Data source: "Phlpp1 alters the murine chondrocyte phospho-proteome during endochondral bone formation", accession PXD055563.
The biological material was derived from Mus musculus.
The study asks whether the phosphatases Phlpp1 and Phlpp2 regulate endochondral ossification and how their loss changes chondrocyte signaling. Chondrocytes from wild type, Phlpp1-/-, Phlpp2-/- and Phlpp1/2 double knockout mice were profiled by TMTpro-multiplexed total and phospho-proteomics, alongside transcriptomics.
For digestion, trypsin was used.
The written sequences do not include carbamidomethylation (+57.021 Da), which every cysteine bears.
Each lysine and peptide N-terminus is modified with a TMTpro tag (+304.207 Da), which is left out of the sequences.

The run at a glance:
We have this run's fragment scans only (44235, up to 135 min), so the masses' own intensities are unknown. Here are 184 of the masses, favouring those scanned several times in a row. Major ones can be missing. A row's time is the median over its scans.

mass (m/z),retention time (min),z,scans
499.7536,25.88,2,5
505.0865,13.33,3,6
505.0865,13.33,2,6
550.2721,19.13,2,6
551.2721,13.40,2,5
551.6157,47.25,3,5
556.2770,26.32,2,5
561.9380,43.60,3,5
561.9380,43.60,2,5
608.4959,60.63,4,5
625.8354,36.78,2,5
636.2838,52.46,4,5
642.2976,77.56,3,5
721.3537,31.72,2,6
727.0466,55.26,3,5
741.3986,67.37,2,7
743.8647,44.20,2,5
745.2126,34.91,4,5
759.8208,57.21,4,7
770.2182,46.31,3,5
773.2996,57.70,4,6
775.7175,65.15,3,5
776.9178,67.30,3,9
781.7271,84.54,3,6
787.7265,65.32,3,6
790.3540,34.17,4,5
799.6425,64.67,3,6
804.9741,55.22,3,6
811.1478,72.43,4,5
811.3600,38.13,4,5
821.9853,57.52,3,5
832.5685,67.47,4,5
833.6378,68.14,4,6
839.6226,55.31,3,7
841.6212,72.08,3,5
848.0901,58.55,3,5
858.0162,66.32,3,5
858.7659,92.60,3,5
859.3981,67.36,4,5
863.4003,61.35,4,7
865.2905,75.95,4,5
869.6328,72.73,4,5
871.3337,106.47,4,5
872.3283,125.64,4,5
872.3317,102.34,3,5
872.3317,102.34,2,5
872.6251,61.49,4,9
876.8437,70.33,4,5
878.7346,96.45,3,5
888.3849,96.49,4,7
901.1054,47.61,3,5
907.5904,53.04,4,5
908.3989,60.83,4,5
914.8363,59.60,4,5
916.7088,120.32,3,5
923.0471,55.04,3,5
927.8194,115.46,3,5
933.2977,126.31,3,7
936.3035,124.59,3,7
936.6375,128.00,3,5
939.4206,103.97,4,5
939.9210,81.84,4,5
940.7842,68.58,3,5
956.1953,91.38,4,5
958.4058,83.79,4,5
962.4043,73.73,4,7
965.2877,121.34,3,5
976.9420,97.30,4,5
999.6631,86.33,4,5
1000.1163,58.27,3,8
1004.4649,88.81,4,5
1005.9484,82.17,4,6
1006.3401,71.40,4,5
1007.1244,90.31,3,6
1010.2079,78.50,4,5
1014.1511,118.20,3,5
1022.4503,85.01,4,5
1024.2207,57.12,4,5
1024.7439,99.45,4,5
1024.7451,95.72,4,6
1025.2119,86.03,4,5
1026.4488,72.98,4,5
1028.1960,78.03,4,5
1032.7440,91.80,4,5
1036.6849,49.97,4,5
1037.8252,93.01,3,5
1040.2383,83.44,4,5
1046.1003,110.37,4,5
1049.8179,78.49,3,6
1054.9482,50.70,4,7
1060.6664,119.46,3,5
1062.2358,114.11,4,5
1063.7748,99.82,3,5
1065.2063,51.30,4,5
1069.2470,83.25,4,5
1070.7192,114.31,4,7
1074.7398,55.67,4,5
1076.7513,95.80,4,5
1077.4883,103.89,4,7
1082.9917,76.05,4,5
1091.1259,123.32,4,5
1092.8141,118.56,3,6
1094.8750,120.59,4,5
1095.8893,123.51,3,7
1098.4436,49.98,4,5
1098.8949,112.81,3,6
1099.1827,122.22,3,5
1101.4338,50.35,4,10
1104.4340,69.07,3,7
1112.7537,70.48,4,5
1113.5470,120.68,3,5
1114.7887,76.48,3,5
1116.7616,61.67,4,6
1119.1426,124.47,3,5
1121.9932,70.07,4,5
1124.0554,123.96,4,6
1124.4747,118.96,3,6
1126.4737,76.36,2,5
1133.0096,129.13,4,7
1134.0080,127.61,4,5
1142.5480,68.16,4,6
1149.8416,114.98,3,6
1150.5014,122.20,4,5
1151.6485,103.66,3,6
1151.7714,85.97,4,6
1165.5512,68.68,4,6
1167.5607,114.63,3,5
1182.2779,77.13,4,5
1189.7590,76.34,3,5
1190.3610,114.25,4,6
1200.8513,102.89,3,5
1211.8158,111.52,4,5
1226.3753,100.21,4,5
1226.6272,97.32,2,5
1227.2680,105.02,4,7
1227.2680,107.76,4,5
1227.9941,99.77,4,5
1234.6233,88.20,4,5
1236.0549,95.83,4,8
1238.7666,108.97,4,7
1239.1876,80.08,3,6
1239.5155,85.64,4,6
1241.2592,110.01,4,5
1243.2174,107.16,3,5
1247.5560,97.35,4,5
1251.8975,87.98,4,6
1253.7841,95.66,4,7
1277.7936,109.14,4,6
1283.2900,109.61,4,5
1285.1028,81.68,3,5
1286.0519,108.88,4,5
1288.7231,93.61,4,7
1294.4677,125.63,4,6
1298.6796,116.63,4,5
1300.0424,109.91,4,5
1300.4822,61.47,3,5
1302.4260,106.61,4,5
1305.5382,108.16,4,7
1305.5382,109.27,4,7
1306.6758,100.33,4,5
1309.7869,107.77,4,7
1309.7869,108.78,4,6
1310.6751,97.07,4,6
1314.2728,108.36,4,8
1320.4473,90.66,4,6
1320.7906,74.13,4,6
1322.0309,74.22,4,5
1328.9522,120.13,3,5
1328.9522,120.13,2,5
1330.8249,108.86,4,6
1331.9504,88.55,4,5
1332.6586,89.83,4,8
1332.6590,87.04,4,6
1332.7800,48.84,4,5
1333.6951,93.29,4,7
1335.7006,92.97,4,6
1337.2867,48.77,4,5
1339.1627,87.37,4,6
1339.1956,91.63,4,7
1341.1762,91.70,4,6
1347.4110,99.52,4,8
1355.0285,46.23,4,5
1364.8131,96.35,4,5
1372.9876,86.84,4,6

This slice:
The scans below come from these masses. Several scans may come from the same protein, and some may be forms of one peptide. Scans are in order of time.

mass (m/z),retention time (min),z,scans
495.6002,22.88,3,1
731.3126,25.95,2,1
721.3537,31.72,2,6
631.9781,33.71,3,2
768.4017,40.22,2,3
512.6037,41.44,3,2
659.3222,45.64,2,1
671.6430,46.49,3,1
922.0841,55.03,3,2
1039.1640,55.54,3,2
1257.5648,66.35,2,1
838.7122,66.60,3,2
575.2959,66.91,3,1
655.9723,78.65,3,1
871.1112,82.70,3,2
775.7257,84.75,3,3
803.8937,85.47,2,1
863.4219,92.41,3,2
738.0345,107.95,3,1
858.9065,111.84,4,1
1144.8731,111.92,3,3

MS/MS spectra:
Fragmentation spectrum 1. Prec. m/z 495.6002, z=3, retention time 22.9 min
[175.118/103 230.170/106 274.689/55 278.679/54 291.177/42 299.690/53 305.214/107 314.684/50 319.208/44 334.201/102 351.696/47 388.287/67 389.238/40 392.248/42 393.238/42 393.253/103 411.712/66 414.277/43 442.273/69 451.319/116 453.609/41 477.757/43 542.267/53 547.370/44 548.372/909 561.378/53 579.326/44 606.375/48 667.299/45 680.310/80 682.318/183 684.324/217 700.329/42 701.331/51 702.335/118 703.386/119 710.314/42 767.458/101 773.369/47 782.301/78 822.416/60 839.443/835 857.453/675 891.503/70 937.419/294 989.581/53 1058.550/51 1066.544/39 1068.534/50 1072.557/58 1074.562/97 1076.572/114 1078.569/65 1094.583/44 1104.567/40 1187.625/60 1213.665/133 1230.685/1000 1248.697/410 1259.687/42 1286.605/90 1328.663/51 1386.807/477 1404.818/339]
Sequence: HRS(ph)GDPK
ID confidence: firm, 99%
Fragment assignments:
- 274.69: y2^2
- 291.18: b2-17^2
- 299.69: b2^2
- 305.21: tag ion
- 334.20: b3-98^2
- 414.28: a1
- 442.27: b1
- 451.32: y1
- 548.37: y2
- 839.44: b5-98
- 937.42: b5

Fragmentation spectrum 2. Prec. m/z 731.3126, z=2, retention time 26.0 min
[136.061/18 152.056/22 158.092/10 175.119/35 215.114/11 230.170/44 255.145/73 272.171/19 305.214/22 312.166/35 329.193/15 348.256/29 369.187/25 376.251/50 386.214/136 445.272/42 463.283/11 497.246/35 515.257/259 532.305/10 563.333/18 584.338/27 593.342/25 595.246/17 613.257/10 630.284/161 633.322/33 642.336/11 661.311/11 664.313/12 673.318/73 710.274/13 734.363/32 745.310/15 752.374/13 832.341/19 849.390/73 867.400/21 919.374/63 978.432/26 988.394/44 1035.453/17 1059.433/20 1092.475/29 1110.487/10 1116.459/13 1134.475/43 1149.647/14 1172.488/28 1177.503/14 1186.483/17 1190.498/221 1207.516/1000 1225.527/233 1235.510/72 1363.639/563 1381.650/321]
Sequence: AS(ph)SSDDEGGPR
ID confidence: good, 85%
Next best: ASS(ph)SDDEGGPR (speculative, 10%)
The site of the modification is ambiguous.
Fragment assignments, taking the likeliest candidate:
- 158.09: y1-17
- 175.12: y1
- 255.15: y2-17
- 272.17: y2
- 305.21: tag ion
- 312.17: y3-17
- 329.19: y3
- 348.26: a1
- 369.19: y4-17
- 376.25: b1
- 386.21: y4
- 445.27: b2-98
- 497.25: y5-18
- 515.26: y5
- 532.31: b3-98
- 613.26: y6-17
- 630.28: b3
- 734.36: b5-98
- 745.31: y7
- 832.34: b5
- 849.39: b6-98
- 919.37: y9
- 978.43: b7-98
- 988.39: y10-98
- 1035.45: b8-98
- 1092.48: b9-98

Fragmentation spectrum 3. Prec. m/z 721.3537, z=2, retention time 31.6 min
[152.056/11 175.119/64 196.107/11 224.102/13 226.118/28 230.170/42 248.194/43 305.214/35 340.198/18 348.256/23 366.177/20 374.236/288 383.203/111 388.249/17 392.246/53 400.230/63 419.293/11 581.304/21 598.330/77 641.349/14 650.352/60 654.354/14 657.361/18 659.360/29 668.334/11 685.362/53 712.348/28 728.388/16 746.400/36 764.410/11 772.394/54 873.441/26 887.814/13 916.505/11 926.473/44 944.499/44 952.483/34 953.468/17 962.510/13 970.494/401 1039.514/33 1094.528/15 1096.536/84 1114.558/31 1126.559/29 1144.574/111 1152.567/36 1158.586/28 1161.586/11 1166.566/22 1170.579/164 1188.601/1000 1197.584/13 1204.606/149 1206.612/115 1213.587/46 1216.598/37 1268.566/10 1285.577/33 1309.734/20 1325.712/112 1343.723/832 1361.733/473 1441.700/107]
Sequence: S(ph)PTSSPTPQR
ID confidence: firm, 99%
Fragment assignments:
- 175.12: y1
- 305.21: tag ion
- 383.20: y3-17
- 400.23: y3
- 581.30: y5-17
- 598.33: y5
- 668.33: y6-17
- 685.36: y6
- 712.35: prec-18^2
- 746.40: b5-98
- 772.39: y7
- 873.44: y8
- 944.50: b7-98
- 952.48: y9-18
- 953.47: y9-17
- 970.49: y9
- 1441.70: prec

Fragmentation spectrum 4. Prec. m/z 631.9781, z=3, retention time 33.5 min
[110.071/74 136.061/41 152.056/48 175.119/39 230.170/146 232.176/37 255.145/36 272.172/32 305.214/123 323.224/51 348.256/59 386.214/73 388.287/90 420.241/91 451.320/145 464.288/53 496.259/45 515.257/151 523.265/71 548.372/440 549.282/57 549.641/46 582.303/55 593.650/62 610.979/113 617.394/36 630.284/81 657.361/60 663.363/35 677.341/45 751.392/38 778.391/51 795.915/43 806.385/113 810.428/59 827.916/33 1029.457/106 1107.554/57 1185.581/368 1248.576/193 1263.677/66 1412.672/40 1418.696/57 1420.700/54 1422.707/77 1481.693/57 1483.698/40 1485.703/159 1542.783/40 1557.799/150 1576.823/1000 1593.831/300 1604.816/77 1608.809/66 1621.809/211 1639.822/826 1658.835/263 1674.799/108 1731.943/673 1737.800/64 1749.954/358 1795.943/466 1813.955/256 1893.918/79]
Sequence: KASSS(ph)DDEGGPR
ID confidence: tentative, 40%
Next best: KASS(ph)SDDEGGPR (speculative, 25%); KAS(ph)SSDDEGGPR (speculative, 25%)
The site of the modification is ambiguous.
Fragment assignments, taking the likeliest candidate:
- 175.12: y1
- 255.15: y2-17
- 272.17: y2
- 305.21: tag ion
- 386.21: y4
- 515.26: y5
- 630.28: y6
- 1893.92: prec

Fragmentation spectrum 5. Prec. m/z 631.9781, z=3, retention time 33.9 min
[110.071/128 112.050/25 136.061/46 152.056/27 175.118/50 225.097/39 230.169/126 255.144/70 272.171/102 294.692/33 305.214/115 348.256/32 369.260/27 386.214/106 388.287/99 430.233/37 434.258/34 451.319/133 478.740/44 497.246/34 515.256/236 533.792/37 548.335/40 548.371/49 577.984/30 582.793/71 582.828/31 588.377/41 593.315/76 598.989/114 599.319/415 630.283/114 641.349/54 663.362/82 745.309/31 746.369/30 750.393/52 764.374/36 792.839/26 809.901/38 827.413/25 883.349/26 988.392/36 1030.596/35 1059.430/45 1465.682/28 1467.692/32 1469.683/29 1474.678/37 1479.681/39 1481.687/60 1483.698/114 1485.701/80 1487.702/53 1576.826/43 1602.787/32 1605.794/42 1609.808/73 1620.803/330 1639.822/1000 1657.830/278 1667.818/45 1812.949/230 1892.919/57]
Compared with scan 2, this peptide measures about 432.30 Da heavier. Shared peaks include that scan's y1, y2, y4, y5 and y7.
Sequence: KASSS(ph)DDEGGPR
ID confidence: tentative, 55%
Next best: KASS(ph)SDDEGGPR (speculative, 25%); KAS(ph)SSDDEGGPR (speculative, 20%)
The site of the modification is ambiguous.
Fragment assignments, taking the likeliest candidate:
- 175.12: y1
- 255.14: y2-17
- 272.17: y2
- 305.21: tag ion
- 369.26: b1^2
- 386.21: y4
- 497.25: y5-18
- 515.26: y5
- 599.32: prec-98^3
- 630.28: y6
- 641.35: b7-98^2
- 745.31: y7
- 988.39: y10-98
- 1059.43: y11-98

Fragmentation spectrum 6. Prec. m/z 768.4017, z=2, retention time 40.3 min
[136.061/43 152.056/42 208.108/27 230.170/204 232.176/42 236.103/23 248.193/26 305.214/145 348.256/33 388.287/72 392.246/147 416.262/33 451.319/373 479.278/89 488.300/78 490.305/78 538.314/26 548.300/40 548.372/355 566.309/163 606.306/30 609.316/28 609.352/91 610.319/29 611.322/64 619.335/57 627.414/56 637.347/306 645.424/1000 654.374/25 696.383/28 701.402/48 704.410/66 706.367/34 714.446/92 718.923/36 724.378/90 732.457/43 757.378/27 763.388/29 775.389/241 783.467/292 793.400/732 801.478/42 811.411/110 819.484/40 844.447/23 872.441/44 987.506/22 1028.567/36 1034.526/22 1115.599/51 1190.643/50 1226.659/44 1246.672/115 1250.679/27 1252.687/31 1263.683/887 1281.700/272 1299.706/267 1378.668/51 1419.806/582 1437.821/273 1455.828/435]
Sequence: SSSASS(ph)PPK
ID confidence: good, 95%
Fragment assignments:
- 305.21: tag ion
- 392.25: b1
- 451.32: y1
- 479.28: b2
- 538.31: a3
- 548.30: b3-18
- 548.37: y2
- 566.31: b3
- 609.35: a4
- 619.34: b4-18
- 627.41: y3-18
- 637.35: b4
- 645.42: y3
- 696.38: a5
- 706.37: b5-18
- 714.45: y4-98
- 724.38: b5
- 793.40: b6-98
- 801.48: y5-98
- 987.51: b8-98

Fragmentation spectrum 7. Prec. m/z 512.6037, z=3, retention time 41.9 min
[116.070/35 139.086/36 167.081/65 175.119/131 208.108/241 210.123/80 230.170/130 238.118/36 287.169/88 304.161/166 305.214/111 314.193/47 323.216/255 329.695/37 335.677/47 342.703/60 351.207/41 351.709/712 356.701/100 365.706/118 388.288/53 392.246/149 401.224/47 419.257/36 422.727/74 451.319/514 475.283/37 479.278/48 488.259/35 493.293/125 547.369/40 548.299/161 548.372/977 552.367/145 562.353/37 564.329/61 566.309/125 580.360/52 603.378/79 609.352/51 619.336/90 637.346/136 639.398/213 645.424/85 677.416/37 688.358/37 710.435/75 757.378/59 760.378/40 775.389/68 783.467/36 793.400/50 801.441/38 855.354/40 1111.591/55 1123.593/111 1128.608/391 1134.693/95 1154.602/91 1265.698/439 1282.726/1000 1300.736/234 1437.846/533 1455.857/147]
Same neutral mass as scan 6, in a different charge state, but 2 min later. The peaks in common include scan 6's b1, b2, b3, b4, y1, y2 and y3.
Sequence: SSSASS(ph)PPK
ID confidence: fair, 75%
Next best: SSSAS(ph)SPPK (speculative, 25%)
The site of the modification is ambiguous.
Fragment assignments, taking the likeliest candidate:
- 305.21: tag ion
- 323.22: y3^2
- 392.25: b1
- 451.32: y1
- 479.28: b2
- 548.30: b3-18
- 548.37: y2
- 566.31: b3
- 609.35: a4
- 619.34: b4-18
- 637.35: b4
- 645.42: y3
- 793.40: b6-98

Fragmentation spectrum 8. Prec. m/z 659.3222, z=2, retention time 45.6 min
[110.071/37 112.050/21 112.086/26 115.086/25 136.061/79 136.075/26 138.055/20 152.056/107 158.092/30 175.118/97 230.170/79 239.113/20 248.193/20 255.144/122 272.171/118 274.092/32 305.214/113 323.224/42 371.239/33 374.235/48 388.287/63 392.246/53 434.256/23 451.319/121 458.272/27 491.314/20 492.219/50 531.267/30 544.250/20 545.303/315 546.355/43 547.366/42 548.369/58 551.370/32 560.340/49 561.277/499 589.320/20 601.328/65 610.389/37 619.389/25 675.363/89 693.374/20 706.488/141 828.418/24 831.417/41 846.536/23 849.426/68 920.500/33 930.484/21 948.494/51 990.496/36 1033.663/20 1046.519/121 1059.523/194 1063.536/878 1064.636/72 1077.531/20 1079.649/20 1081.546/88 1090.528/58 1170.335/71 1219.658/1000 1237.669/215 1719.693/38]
Sequence: SVS(ph)DSSVPR
ID confidence: firm, 98%
Fragment assignments:
- 112.09: imm(R-17)
- 158.09: y1-17
- 175.12: y1
- 255.14: y2-17
- 272.17: y2
- 305.21: tag ion
- 371.24: y3
- 392.25: b1
- 458.27: y4
- 491.31: b2
- 545.30: y5
- 560.34: b3-98
- 675.36: b4-98
- 828.42: y8-98
- 849.43: b6-98
- 948.49: b7-98

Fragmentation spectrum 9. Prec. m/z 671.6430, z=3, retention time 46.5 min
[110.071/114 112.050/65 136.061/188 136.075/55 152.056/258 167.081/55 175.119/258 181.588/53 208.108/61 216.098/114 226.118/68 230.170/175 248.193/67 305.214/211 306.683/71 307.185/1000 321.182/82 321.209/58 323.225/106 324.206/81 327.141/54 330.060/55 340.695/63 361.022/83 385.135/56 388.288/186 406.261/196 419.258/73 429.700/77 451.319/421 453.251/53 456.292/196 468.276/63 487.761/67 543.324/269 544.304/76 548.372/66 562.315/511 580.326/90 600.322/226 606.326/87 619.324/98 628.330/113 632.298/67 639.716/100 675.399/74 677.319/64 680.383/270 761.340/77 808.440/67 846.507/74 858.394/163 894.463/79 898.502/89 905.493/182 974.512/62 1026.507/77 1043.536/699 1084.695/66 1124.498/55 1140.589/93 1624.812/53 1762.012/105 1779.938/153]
Sequence: TSS(ph)PPSS(ph)PQHSPALR
ID confidence: good, 85%
Next best: TS(ph)SPPSS(ph)PQHSPALR (speculative, 10%); TSSPPS(ph)S(ph)PQHSPALR (speculative, 5%)
The site of the modification is ambiguous.
Fragment assignments, taking the likeliest candidate:
- 110.07: imm(H)
- 175.12: y1
- 305.21: tag ion
- 340.70: y6^2
- 406.26: b1
- 453.25: y8^2
- 456.29: y4
- 487.76: y9-98^2
- 543.32: y5
- 562.32: b3-98
- 628.33: y12-98^2
- 632.30: a3
- 677.32: y12^2
- 680.38: y6
- 808.44: y7
- 905.49: y8
- 974.51: y9-98

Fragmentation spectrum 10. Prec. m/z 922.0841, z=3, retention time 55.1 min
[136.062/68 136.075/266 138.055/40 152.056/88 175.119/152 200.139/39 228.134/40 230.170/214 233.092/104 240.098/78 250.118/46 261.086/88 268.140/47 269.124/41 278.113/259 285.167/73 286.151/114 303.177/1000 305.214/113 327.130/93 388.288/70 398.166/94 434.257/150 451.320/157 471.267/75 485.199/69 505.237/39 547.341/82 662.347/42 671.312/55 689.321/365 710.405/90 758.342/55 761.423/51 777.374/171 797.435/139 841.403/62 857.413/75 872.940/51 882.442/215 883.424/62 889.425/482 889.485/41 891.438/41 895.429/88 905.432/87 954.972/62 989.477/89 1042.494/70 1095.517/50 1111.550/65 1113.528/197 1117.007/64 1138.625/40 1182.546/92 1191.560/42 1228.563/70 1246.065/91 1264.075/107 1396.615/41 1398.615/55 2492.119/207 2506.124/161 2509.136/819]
Sequence: ELYSPSGERDDAGQVS(ph)PSSDQR
ID confidence: firm, 99%
Fragment assignments:
- 136.08: imm(Y)
- 175.12: y1
- 200.14: int QV-28
- 228.13: int QV
- 285.17: y2-18
- 286.15: y2-17
- 303.18: y2
- 305.21: tag ion
- 434.26: b1
- 505.24: y4
- 547.34: b2
- 662.35: b9^2
- 671.31: y6-18
- 689.32: y6
- 710.41: b3
- 758.34: y7-98
- 777.37: b11^2
- 797.44: b4
- 841.40: b13^2
- 857.41: y8-98
- 889.43: prec-98^3
- 905.43: b14^2
- 954.97: b15^2
- 989.48: b16-98^2
- 1042.49: y10-98
- 1113.53: y11-98
- 1117.01: y21-98^2
- 1182.55: b20-98^2
- 1228.56: y12-98

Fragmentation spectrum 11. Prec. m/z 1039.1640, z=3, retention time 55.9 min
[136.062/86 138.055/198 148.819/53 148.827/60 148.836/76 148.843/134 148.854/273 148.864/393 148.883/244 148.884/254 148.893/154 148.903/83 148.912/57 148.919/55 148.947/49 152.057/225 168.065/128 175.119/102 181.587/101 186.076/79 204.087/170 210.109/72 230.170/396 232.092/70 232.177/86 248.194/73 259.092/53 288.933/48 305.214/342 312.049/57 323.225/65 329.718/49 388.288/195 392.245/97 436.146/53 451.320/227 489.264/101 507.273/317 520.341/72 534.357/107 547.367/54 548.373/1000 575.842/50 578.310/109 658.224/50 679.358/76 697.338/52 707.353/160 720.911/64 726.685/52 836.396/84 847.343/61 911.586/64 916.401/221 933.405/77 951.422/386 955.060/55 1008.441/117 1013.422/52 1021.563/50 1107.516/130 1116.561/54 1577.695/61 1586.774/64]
Sequence: SDAEEDGVTGS(ph)QDEEDSKPK
ID confidence: fair, 70%
Next best: SDAEEDGVT(ph)GSQDEEDSKPK (speculative, 25%)
The site of the modification is ambiguous.
Fragment assignments, taking the likeliest candidate:
- 305.21: tag ion
- 392.25: b1
- 451.32: y1
- 489.26: b2-18
- 507.27: b2
- 534.36: y4^2
- 548.37: y2
- 578.31: b3
- 679.36: a4
- 707.35: b4
- 720.91: y7^2
- 836.40: b5
- 933.41: b6-18
- 951.42: b6
- 1008.44: b7
- 1107.52: b8
- 1577.70: b13-98

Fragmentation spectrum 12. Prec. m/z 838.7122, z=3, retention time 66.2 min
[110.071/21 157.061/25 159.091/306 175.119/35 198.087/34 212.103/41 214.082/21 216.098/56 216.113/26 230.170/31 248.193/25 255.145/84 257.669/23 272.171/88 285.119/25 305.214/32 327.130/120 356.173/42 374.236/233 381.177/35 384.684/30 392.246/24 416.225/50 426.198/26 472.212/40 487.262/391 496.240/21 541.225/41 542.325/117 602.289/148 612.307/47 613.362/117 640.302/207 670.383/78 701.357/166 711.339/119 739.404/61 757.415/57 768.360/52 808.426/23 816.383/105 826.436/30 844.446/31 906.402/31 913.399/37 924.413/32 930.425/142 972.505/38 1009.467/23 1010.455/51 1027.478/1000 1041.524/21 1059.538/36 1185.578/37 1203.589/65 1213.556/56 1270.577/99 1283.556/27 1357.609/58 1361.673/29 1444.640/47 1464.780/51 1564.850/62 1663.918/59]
Sequence: S(ph)PAAGSSQSSGWPNDVDAGSPR
ID confidence: firm, 99%
Fragment assignments:
- 159.09: imm(W)
- 175.12: y1
- 198.09: int SQ-18
- 212.10: int PN
- 216.10: int SQ
- 255.15: y2-17
- 272.17: y2
- 305.21: tag ion
- 327.13: int PND
- 416.23: y4
- 426.20: int PNDV
- 472.21: b1
- 487.26: y5
- 541.23: int PNDVD
- 542.33: b3-98
- 602.29: y6
- 612.31: a3
- 613.36: b4-98
- 640.30: b3
- 670.38: b5-98
- 701.36: y7
- 711.34: b4
- 757.42: b6-98
- 768.36: b5
- 816.38: y8
- 844.45: b7-98
- 913.40: y9-17
- 924.41: b7-18
- 930.43: y9
- 972.51: b8-98
- 1009.47: y10-18
- 1010.46: y10-17
- 1027.48: y10
- 1059.54: b9-98
- 1203.59: b11-98
- 1213.56: y11
- 1270.58: y12
- 1283.56: b11-18
- 1357.61: y13
- 1444.64: y14

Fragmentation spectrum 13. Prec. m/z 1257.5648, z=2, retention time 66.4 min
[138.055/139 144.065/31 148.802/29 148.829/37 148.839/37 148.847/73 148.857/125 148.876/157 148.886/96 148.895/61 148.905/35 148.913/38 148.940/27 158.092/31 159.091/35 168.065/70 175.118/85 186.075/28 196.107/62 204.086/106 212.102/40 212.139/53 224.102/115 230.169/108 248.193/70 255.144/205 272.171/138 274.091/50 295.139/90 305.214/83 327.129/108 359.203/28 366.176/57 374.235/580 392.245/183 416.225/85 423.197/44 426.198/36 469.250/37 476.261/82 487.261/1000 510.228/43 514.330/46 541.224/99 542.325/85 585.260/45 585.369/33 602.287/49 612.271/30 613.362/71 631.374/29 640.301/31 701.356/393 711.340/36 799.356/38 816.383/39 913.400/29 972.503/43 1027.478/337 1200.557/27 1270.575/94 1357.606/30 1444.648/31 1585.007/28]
Same neutral mass as scan 12, at another charge and at about the same time. Recurring here: that scan's y5, y6, y7, y8, y10, y12, y13 and y14.
Sequence: S(ph)PAAGSSQSSGWPNDVDAGSPR
ID confidence: firm, 99%
Fragment assignments:
- 158.09: y1-17
- 159.09: imm(W)
- 175.12: y1
- 212.10: int PN
- 255.14: y2-17
- 272.17: y2
- 305.21: tag ion
- 327.13: int PND
- 359.20: y3
- 416.23: y4
- 426.20: int PNDV
- 469.25: y5-18
- 487.26: y5
- 541.22: int PNDVD
- 542.33: b3-98
- 585.26: y6-17
- 602.29: y6
- 613.36: b4-98
- 640.30: b3
- 701.36: y7
- 711.34: b4
- 799.36: y8-17
- 816.38: y8
- 913.40: y9-17
- 972.50: b8-98
- 1027.48: y10
- 1270.58: y12
- 1357.61: y13
- 1444.65: y14

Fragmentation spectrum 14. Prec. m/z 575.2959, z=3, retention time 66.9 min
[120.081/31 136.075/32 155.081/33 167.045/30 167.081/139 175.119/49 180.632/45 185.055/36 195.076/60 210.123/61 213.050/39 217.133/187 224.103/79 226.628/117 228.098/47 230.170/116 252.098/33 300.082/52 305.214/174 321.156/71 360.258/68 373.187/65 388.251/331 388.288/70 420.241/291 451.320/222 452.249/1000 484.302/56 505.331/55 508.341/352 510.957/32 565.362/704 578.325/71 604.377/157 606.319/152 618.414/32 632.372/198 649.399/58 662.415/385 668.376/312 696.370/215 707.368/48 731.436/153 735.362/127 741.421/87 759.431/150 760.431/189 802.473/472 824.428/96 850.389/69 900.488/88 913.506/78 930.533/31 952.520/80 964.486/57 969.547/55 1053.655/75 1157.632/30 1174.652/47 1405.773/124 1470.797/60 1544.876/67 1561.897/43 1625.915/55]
Sequence: M(ox)PFQAS(ph)PGGK
ID confidence: firm, 99%
Fragment assignments:
- 120.08: imm(F)
- 155.08: int PG
- 305.21: tag ion
- 373.19: int PFQ
- 451.32: y1
- 452.25: b1
- 508.34: y2
- 565.36: y3
- 632.37: b3-64
- 662.42: y4
- 668.38: a3
- 696.37: b3
- 731.44: y5-98
- 760.43: b4-64
- 802.47: y6-98
- 824.43: b4
- 930.53: y7-98
- 964.49: b6-98
- 1174.65: y9-98

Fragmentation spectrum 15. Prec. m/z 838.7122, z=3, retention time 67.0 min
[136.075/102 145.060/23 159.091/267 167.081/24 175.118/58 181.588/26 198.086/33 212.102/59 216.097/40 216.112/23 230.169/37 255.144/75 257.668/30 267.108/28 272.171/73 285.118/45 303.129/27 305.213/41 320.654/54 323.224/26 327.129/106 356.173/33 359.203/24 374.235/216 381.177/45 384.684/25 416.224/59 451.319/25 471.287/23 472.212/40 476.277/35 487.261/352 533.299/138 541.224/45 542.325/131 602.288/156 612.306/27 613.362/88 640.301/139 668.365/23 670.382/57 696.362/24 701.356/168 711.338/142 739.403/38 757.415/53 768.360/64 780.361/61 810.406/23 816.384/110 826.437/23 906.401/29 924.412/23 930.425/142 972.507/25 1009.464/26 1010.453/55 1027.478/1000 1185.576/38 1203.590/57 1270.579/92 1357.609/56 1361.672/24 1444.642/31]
The same precursor as scan 12. Shared peaks include scan 12's y6, y7, y8, y9, y10, y12, y13 and y14.
Sequence: S(ph)PAAGSSQSSGWPNDVDAGSPR
ID confidence: firm, 99%
Fragment assignments:
- 145.06: int GS
- 159.09: imm(W)
- 175.12: y1
- 198.09: int SQ-18
- 212.10: int PN
- 216.10: int SQ
- 255.14: y2-17
- 272.17: y2
- 285.12: int SSQ-18
- 303.13: int SSQ
- 305.21: tag ion
- 327.13: int PND
- 359.20: y3
- 416.22: y4
- 471.29: b2-98
- 472.21: b1
- 487.26: y5
- 541.22: int PNDVD
- 542.33: b3-98
- 602.29: y6
- 612.31: a3
- 613.36: b4-98
- 640.30: b3
- 670.38: b5-98
- 701.36: y7
- 711.34: b4
- 757.42: b6-98
- 768.36: b5
- 816.38: y8
- 924.41: b7-18
- 930.43: y9
- 972.51: b8-98
- 1009.46: y10-18
- 1010.45: y10-17
- 1027.48: y10
- 1203.59: b11-98
- 1270.58: y12
- 1357.61: y13
- 1444.64: y14

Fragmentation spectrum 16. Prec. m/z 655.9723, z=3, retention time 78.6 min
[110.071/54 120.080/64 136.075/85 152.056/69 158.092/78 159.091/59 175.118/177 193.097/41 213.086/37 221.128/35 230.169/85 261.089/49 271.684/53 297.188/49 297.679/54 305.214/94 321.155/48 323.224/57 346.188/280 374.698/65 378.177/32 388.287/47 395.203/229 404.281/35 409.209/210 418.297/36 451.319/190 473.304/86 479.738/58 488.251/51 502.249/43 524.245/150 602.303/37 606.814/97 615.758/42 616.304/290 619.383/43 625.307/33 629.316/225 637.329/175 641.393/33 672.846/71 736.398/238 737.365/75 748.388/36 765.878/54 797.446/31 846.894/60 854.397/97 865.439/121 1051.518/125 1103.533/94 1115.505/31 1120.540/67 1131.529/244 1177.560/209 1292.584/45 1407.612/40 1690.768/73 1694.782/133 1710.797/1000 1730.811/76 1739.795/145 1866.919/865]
Sequence: RDDGS(ph)WEVIEGYR
ID confidence: firm, 99%
Fragment assignments:
- 136.08: imm(Y)
- 158.09: y1-17
- 159.09: imm(W)
- 175.12: y1
- 305.21: tag ion
- 321.16: y2-17
- 346.19: b3^2
- 374.70: b4^2
- 378.18: y3-17
- 395.20: y3
- 409.21: b5-98^2
- 502.25: b6-98^2
- 524.25: y4
- 615.76: b7^2
- 616.30: b8-98^2
- 637.33: y5
- 672.85: b9-98^2
- 736.40: y6
- 737.37: b10-98^2
- 748.39: b4
- 765.88: b11-98^2
- 865.44: y7
- 1051.52: y8
- 1120.54: y9-98
- 1177.56: y10-98
- 1292.58: y11-98
- 1407.61: y12-98

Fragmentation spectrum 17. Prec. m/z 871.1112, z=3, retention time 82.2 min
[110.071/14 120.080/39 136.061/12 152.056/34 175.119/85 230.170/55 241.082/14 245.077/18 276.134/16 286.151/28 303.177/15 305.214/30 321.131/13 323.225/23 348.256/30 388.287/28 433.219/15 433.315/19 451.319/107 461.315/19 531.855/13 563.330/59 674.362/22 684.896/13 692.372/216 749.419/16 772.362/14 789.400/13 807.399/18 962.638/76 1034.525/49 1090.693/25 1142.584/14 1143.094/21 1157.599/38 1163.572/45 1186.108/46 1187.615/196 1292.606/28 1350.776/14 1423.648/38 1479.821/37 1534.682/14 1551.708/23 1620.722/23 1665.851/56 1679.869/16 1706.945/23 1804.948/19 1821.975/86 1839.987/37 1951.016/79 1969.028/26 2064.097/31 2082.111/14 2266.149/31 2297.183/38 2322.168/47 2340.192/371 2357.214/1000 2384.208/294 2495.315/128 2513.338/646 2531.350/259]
Sequence: RKS(ph)QMEEVQDELFQR
ID confidence: firm, 99%
Fragment assignments:
- 120.08: imm(F)
- 175.12: y1
- 286.15: y2-17
- 303.18: y2
- 305.21: tag ion
- 433.22: y3-17
- 433.32: a1
- 461.32: b1
- 563.33: y4
- 674.36: y5-18
- 692.37: y5
- 789.40: b7^2
- 807.40: y6
- 962.64: b3-98
- 1034.53: y8
- 1090.69: b4-98
- 1163.57: y9
- 1292.61: y10
- 1350.78: b6-98
- 1423.65: y11
- 1479.82: b7-98
- 1534.68: y12-17
- 1551.71: y12
- 1620.72: y13-98
- 1706.95: b9-98
- 1821.98: b10-98
- 1951.02: b11-98
- 2064.10: b12-98

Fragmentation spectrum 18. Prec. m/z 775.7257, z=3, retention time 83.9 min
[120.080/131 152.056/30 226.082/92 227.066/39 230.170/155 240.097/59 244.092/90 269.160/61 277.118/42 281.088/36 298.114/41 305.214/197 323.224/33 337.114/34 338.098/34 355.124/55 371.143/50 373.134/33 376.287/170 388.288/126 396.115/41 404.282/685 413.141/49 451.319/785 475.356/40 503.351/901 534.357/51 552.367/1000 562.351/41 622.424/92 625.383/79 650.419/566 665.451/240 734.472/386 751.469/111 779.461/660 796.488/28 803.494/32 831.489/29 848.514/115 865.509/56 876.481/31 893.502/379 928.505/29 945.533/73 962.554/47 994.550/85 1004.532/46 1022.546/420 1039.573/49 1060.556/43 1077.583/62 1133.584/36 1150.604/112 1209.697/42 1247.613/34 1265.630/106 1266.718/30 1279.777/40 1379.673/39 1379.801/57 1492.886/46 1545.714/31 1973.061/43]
Sequence: VVFENEQDNNS(ph)LTK
ID confidence: firm, 99%
Fragment assignments:
- 120.08: imm(F)
- 226.08: int EN-18
- 244.09: int EN
- 277.12: int FE
- 281.09: int S(ph)L
- 305.21: tag ion
- 355.12: int ENE-18
- 373.13: int ENE
- 376.29: a1
- 404.28: b1
- 451.32: y1
- 475.36: a2
- 503.35: b2
- 534.36: y2-18
- 552.37: y2
- 622.42: a3
- 650.42: b3
- 665.45: y3
- 734.47: y4-98
- 751.47: a4
- 779.46: b4
- 848.51: y5-98
- 865.51: a5
- 876.48: b5-17
- 893.50: b5
- 962.55: y6-98
- 994.55: a6
- 1004.53: b6-18
- 1022.55: b6
- 1077.58: y7-98
- 1133.58: b7-17
- 1150.60: b7
- 1247.61: b8-18
- 1265.63: b8
- 1379.67: b9

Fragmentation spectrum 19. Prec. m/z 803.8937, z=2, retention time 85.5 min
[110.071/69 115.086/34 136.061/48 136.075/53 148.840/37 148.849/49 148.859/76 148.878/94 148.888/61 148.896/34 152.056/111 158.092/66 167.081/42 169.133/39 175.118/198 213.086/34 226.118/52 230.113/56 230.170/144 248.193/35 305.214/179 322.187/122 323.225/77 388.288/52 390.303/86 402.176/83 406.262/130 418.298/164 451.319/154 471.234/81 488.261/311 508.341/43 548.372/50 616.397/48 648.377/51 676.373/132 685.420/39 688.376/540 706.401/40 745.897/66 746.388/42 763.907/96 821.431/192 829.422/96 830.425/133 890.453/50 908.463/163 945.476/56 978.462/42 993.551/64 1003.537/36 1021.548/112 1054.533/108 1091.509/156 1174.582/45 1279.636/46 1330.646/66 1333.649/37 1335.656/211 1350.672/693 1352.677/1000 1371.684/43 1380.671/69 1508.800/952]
Sequence: ISSNDSLPS(ph)FR
ID confidence: firm, 99%
Fragment assignments:
- 158.09: y1-17
- 175.12: y1
- 305.21: tag ion
- 322.19: y2
- 390.30: a1
- 418.30: b1
- 488.26: y4-98
- 688.38: y6-98
- 706.40: b4
- 821.43: b5
- 890.45: b6-18
- 908.46: b6
- 993.55: a7
- 1003.54: b7-18
- 1021.55: b7
- 1091.51: y10-98

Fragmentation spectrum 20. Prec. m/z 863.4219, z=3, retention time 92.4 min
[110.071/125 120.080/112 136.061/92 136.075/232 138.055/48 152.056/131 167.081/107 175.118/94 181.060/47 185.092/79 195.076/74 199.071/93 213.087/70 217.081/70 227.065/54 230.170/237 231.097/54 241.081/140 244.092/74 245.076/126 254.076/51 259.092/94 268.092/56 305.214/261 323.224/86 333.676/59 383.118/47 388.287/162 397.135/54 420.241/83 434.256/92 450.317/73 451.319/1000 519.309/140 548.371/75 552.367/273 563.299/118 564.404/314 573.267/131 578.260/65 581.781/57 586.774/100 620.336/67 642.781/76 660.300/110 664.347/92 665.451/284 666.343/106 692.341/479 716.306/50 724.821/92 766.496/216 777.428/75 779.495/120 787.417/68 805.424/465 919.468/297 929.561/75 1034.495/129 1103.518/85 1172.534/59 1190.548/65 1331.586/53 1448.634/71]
Sequence: EEELNDS(ph)SEELYTTIK
ID confidence: tentative, 55%
Next best: EEELNDSS(ph)EELYTTIK (tentative, 45%)
The site of the modification is ambiguous.
Fragment assignments, taking the likeliest candidate:
- 136.08: imm(Y)
- 199.07: int SE-18
- 217.08: int SE
- 231.10: int EE-28
- 241.08: int EE-18
- 259.09: int EE
- 305.21: tag ion
- 434.26: b1
- 451.32: y1
- 563.30: b2
- 564.40: y2
- 664.35: a3
- 665.45: y3
- 692.34: b3
- 766.50: y4
- 777.43: a4
- 787.42: b4-18
- 805.42: b4
- 919.47: b5
- 929.56: y5
- 1034.50: b6
- 1103.52: b7-98
- 1190.55: b8-98
- 1448.63: b10-98

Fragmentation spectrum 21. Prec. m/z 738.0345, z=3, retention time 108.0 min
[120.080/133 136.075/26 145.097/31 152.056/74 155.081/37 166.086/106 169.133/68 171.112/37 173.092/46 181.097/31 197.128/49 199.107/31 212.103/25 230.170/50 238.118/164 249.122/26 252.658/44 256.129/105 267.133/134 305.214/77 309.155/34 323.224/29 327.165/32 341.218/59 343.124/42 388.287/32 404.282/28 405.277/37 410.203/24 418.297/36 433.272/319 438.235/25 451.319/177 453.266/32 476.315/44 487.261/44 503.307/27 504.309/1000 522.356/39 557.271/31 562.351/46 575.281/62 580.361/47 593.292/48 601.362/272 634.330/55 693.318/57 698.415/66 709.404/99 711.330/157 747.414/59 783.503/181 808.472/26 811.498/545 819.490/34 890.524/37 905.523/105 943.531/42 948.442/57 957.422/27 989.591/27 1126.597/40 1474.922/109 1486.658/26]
Sequence: QAPPLPTGLSAS(ph)DPGTATF
ID confidence: tentative, 40%
Next best: QAPPLPTGLS(ph)ASDPGTATF (speculative, 30%); QAPPLPT(ph)GLSASDPGTATF (speculative, 20%)
The site of the modification is ambiguous.
Fragment assignments, taking the likeliest candidate:
- 120.08: imm(F)
- 145.10: int TA-28
- 155.08: int PG
- 166.09: y1
- 171.11: int GL
- 173.09: int TA
- 181.10: int PT-18
- 199.11: int PT
- 238.12: int PTG-18
- 249.12: y2-18
- 256.13: int PTG
- 267.13: y2
- 305.21: tag ion
- 327.17: int PGTA
- 405.28: a1
- 433.27: b1
- 476.32: a2
- 504.31: b2
- 575.28: y6-18
- 593.29: y6
- 601.36: b3
- 698.42: b4
- 783.50: a5
- 811.50: b5

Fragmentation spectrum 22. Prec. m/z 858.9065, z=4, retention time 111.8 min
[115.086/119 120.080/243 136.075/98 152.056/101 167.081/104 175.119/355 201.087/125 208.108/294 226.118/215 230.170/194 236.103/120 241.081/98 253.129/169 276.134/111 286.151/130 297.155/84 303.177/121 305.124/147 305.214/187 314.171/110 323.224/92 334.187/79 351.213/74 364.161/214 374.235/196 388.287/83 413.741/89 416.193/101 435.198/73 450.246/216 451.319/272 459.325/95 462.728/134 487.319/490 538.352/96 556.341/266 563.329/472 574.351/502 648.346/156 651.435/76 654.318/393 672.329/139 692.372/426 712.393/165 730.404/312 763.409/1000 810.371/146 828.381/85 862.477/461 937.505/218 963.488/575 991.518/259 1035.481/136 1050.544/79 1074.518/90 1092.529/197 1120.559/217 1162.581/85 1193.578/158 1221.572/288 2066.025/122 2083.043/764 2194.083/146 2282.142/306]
Sequence: S(ph)LSSS(ph)PQAQPPRPAELSDEEVAELFQR
ID confidence: good, 85%
Next best: S(ph)LSS(ph)SPQAQPPRPAELSDEEVAELFQR (speculative, 15%)
The site of the modification is ambiguous.
Fragment assignments, taking the likeliest candidate:
- 120.08: imm(F)
- 175.12: y1
- 201.09: int AE
- 226.12: int PQ
- 276.13: int FQ
- 286.15: y2-17
- 297.16: int PQA
- 303.18: y2
- 305.21: tag ion
- 314.17: int AEL
- 351.21: int PPR
- 450.25: y3
- 487.32: b2-98
- 563.33: y4
- 574.35: b3-98
- 648.35: int PPRPAE
- 654.32: b3-18
- 672.33: b3
- 692.37: y5
- 763.41: y6
- 828.38: b5-98
- 862.48: y7
- 991.52: y8
- 1120.56: y9
- 2066.03: y18-17
- 2083.04: y18
- 2194.08: y19-17
- 2282.14: y20

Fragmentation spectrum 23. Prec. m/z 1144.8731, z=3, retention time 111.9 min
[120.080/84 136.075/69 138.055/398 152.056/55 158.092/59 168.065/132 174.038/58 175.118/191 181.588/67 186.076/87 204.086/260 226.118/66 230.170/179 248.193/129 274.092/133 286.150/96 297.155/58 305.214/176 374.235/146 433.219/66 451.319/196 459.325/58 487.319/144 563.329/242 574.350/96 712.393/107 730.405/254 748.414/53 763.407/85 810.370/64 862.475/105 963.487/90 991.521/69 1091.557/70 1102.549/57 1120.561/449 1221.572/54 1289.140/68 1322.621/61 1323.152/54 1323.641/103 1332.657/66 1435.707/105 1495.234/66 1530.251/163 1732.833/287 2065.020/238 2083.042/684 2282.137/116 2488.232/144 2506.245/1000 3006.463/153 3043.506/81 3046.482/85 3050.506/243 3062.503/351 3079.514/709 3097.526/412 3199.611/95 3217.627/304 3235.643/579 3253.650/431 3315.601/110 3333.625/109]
Same neutral mass as scan 22, at another charge and at about the same time. Recurring here: scan 22's y1, y4, y6, y7, y8, y9, y18 and y20.
Sequence: S(ph)LSSS(ph)PQAQPPRPAELSDEEVAELFQR
ID confidence: tentative, 55%
Next best: S(ph)LSS(ph)SPQAQPPRPAELSDEEVAELFQR (speculative, 20%); SLS(ph)SS(ph)PQAQPPRPAELSDEEVAELFQR (speculative, 10%); SLSS(ph)S(ph)PQAQPPRPAELSDEEVAELFQR (speculative, 5%)
The site of the modification is ambiguous.
Fragment assignments, taking the likeliest candidate:
- 120.08: imm(F)
- 158.09: y1-17
- 175.12: y1
- 286.15: y2-17
- 297.16: int PQA
- 305.21: tag ion
- 433.22: y3-17
- 487.32: b2-98
- 563.33: y4
- 574.35: b3-98
- 763.41: y6
- 862.48: y7
- 991.52: y8
- 1102.55: y9-18
- 1120.56: y9
- 1322.62: y11
- 1435.71: y12
- 1732.83: y15
- 2065.02: y18-18
- 2083.04: y18
- 2282.14: y20

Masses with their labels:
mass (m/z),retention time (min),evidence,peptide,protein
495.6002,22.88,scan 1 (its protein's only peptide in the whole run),HRS(ph)GDPK,Ankrd11 (rests on one peptide)
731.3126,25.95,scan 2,AS(ph)SSDDEGGPR (site uncertain),Akap12
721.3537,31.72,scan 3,S(ph)PTSSPTPQR,Dnm1
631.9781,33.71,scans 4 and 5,KASSS(ph)DDEGGPR (site uncertain),Akap12
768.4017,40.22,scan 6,SSSASS(ph)PPK,Mecp2
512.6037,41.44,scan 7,SSSASS(ph)PPK (site uncertain),Mecp2
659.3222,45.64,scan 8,SVS(ph)DSSVPR,Bltp1
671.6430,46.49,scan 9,TSS(ph)PPSS(ph)PQHSPALR (site uncertain),Prdm2
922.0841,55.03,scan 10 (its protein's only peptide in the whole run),ELYSPSGERDDAGQVS(ph)PSSDQR,Synm (rests on one peptide)
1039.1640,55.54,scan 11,SDAEEDGVTGS(ph)QDEEDSKPK (site uncertain),Canx
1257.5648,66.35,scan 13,S(ph)PAAGSSQSSGWPNDVDAGSPR,a variant or close relative of Nfix
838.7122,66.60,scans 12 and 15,S(ph)PAAGSSQSSGWPNDVDAGSPR,a variant or close relative of Nfix
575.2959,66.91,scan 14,M(ox)PFQAS(ph)PGGK,Mecp2
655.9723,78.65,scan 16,RDDGS(ph)WEVIEGYR,Glud1
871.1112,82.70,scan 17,RKS(ph)QMEEVQDELFQR,Eps8
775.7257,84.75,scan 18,VVFENEQDNNS(ph)LTK,Bltp1
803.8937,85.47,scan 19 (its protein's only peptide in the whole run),ISSNDSLPS(ph)FR,Arhgap18 (rests on one peptide)
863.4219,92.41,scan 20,EEELNDS(ph)SEELYTTIK (site uncertain),Prdm2
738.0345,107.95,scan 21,QAPPLPTGLSAS(ph)DPGTATF (site uncertain),Nfix (or a close relative)
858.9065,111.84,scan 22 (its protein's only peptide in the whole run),S(ph)LSSS(ph)PQAQPPRPAELSDEEVAELFQR (site uncertain),Gripap1 (rests on one peptide)
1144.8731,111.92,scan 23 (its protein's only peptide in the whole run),S(ph)LSSS(ph)PQAQPPRPAELSDEEVAELFQR (site uncertain),Gripap1 (rests on one peptide)

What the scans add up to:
- Scans 2, 4 and 5: 2 peptides of A-kinase anchor protein 12 (Akap12, Q9WTQ5). These scans cover residues 680-691 of its 1684 residues.
- Scans 6, 7 and 14: 2 peptides of Methyl-CpG-binding protein 2 (Mecp2, Q9Z2D6). These scans cover residues 224-233 and 355-363 of its 484 residues.
- Scans 8 and 18: 2 peptides of Bridge-like lipid transfer protein family member 1 (Bltp1, A2AAE1). These scans cover residues 2745-2758 and 4367-4375 of its 5005 residues.
- Scans 9 and 20: 2 peptides of PR domain zinc finger protein 2 (Prdm2, A2A7B5). These scans cover residues 733-747 and 1250-1265 of its 1709 residues.
- Scans 12, 13, 15 and 21: 2 peptides of Isoform NFIX1 of Nuclear factor 1 X-type (Nfix, P70257-1) or of its close relatives.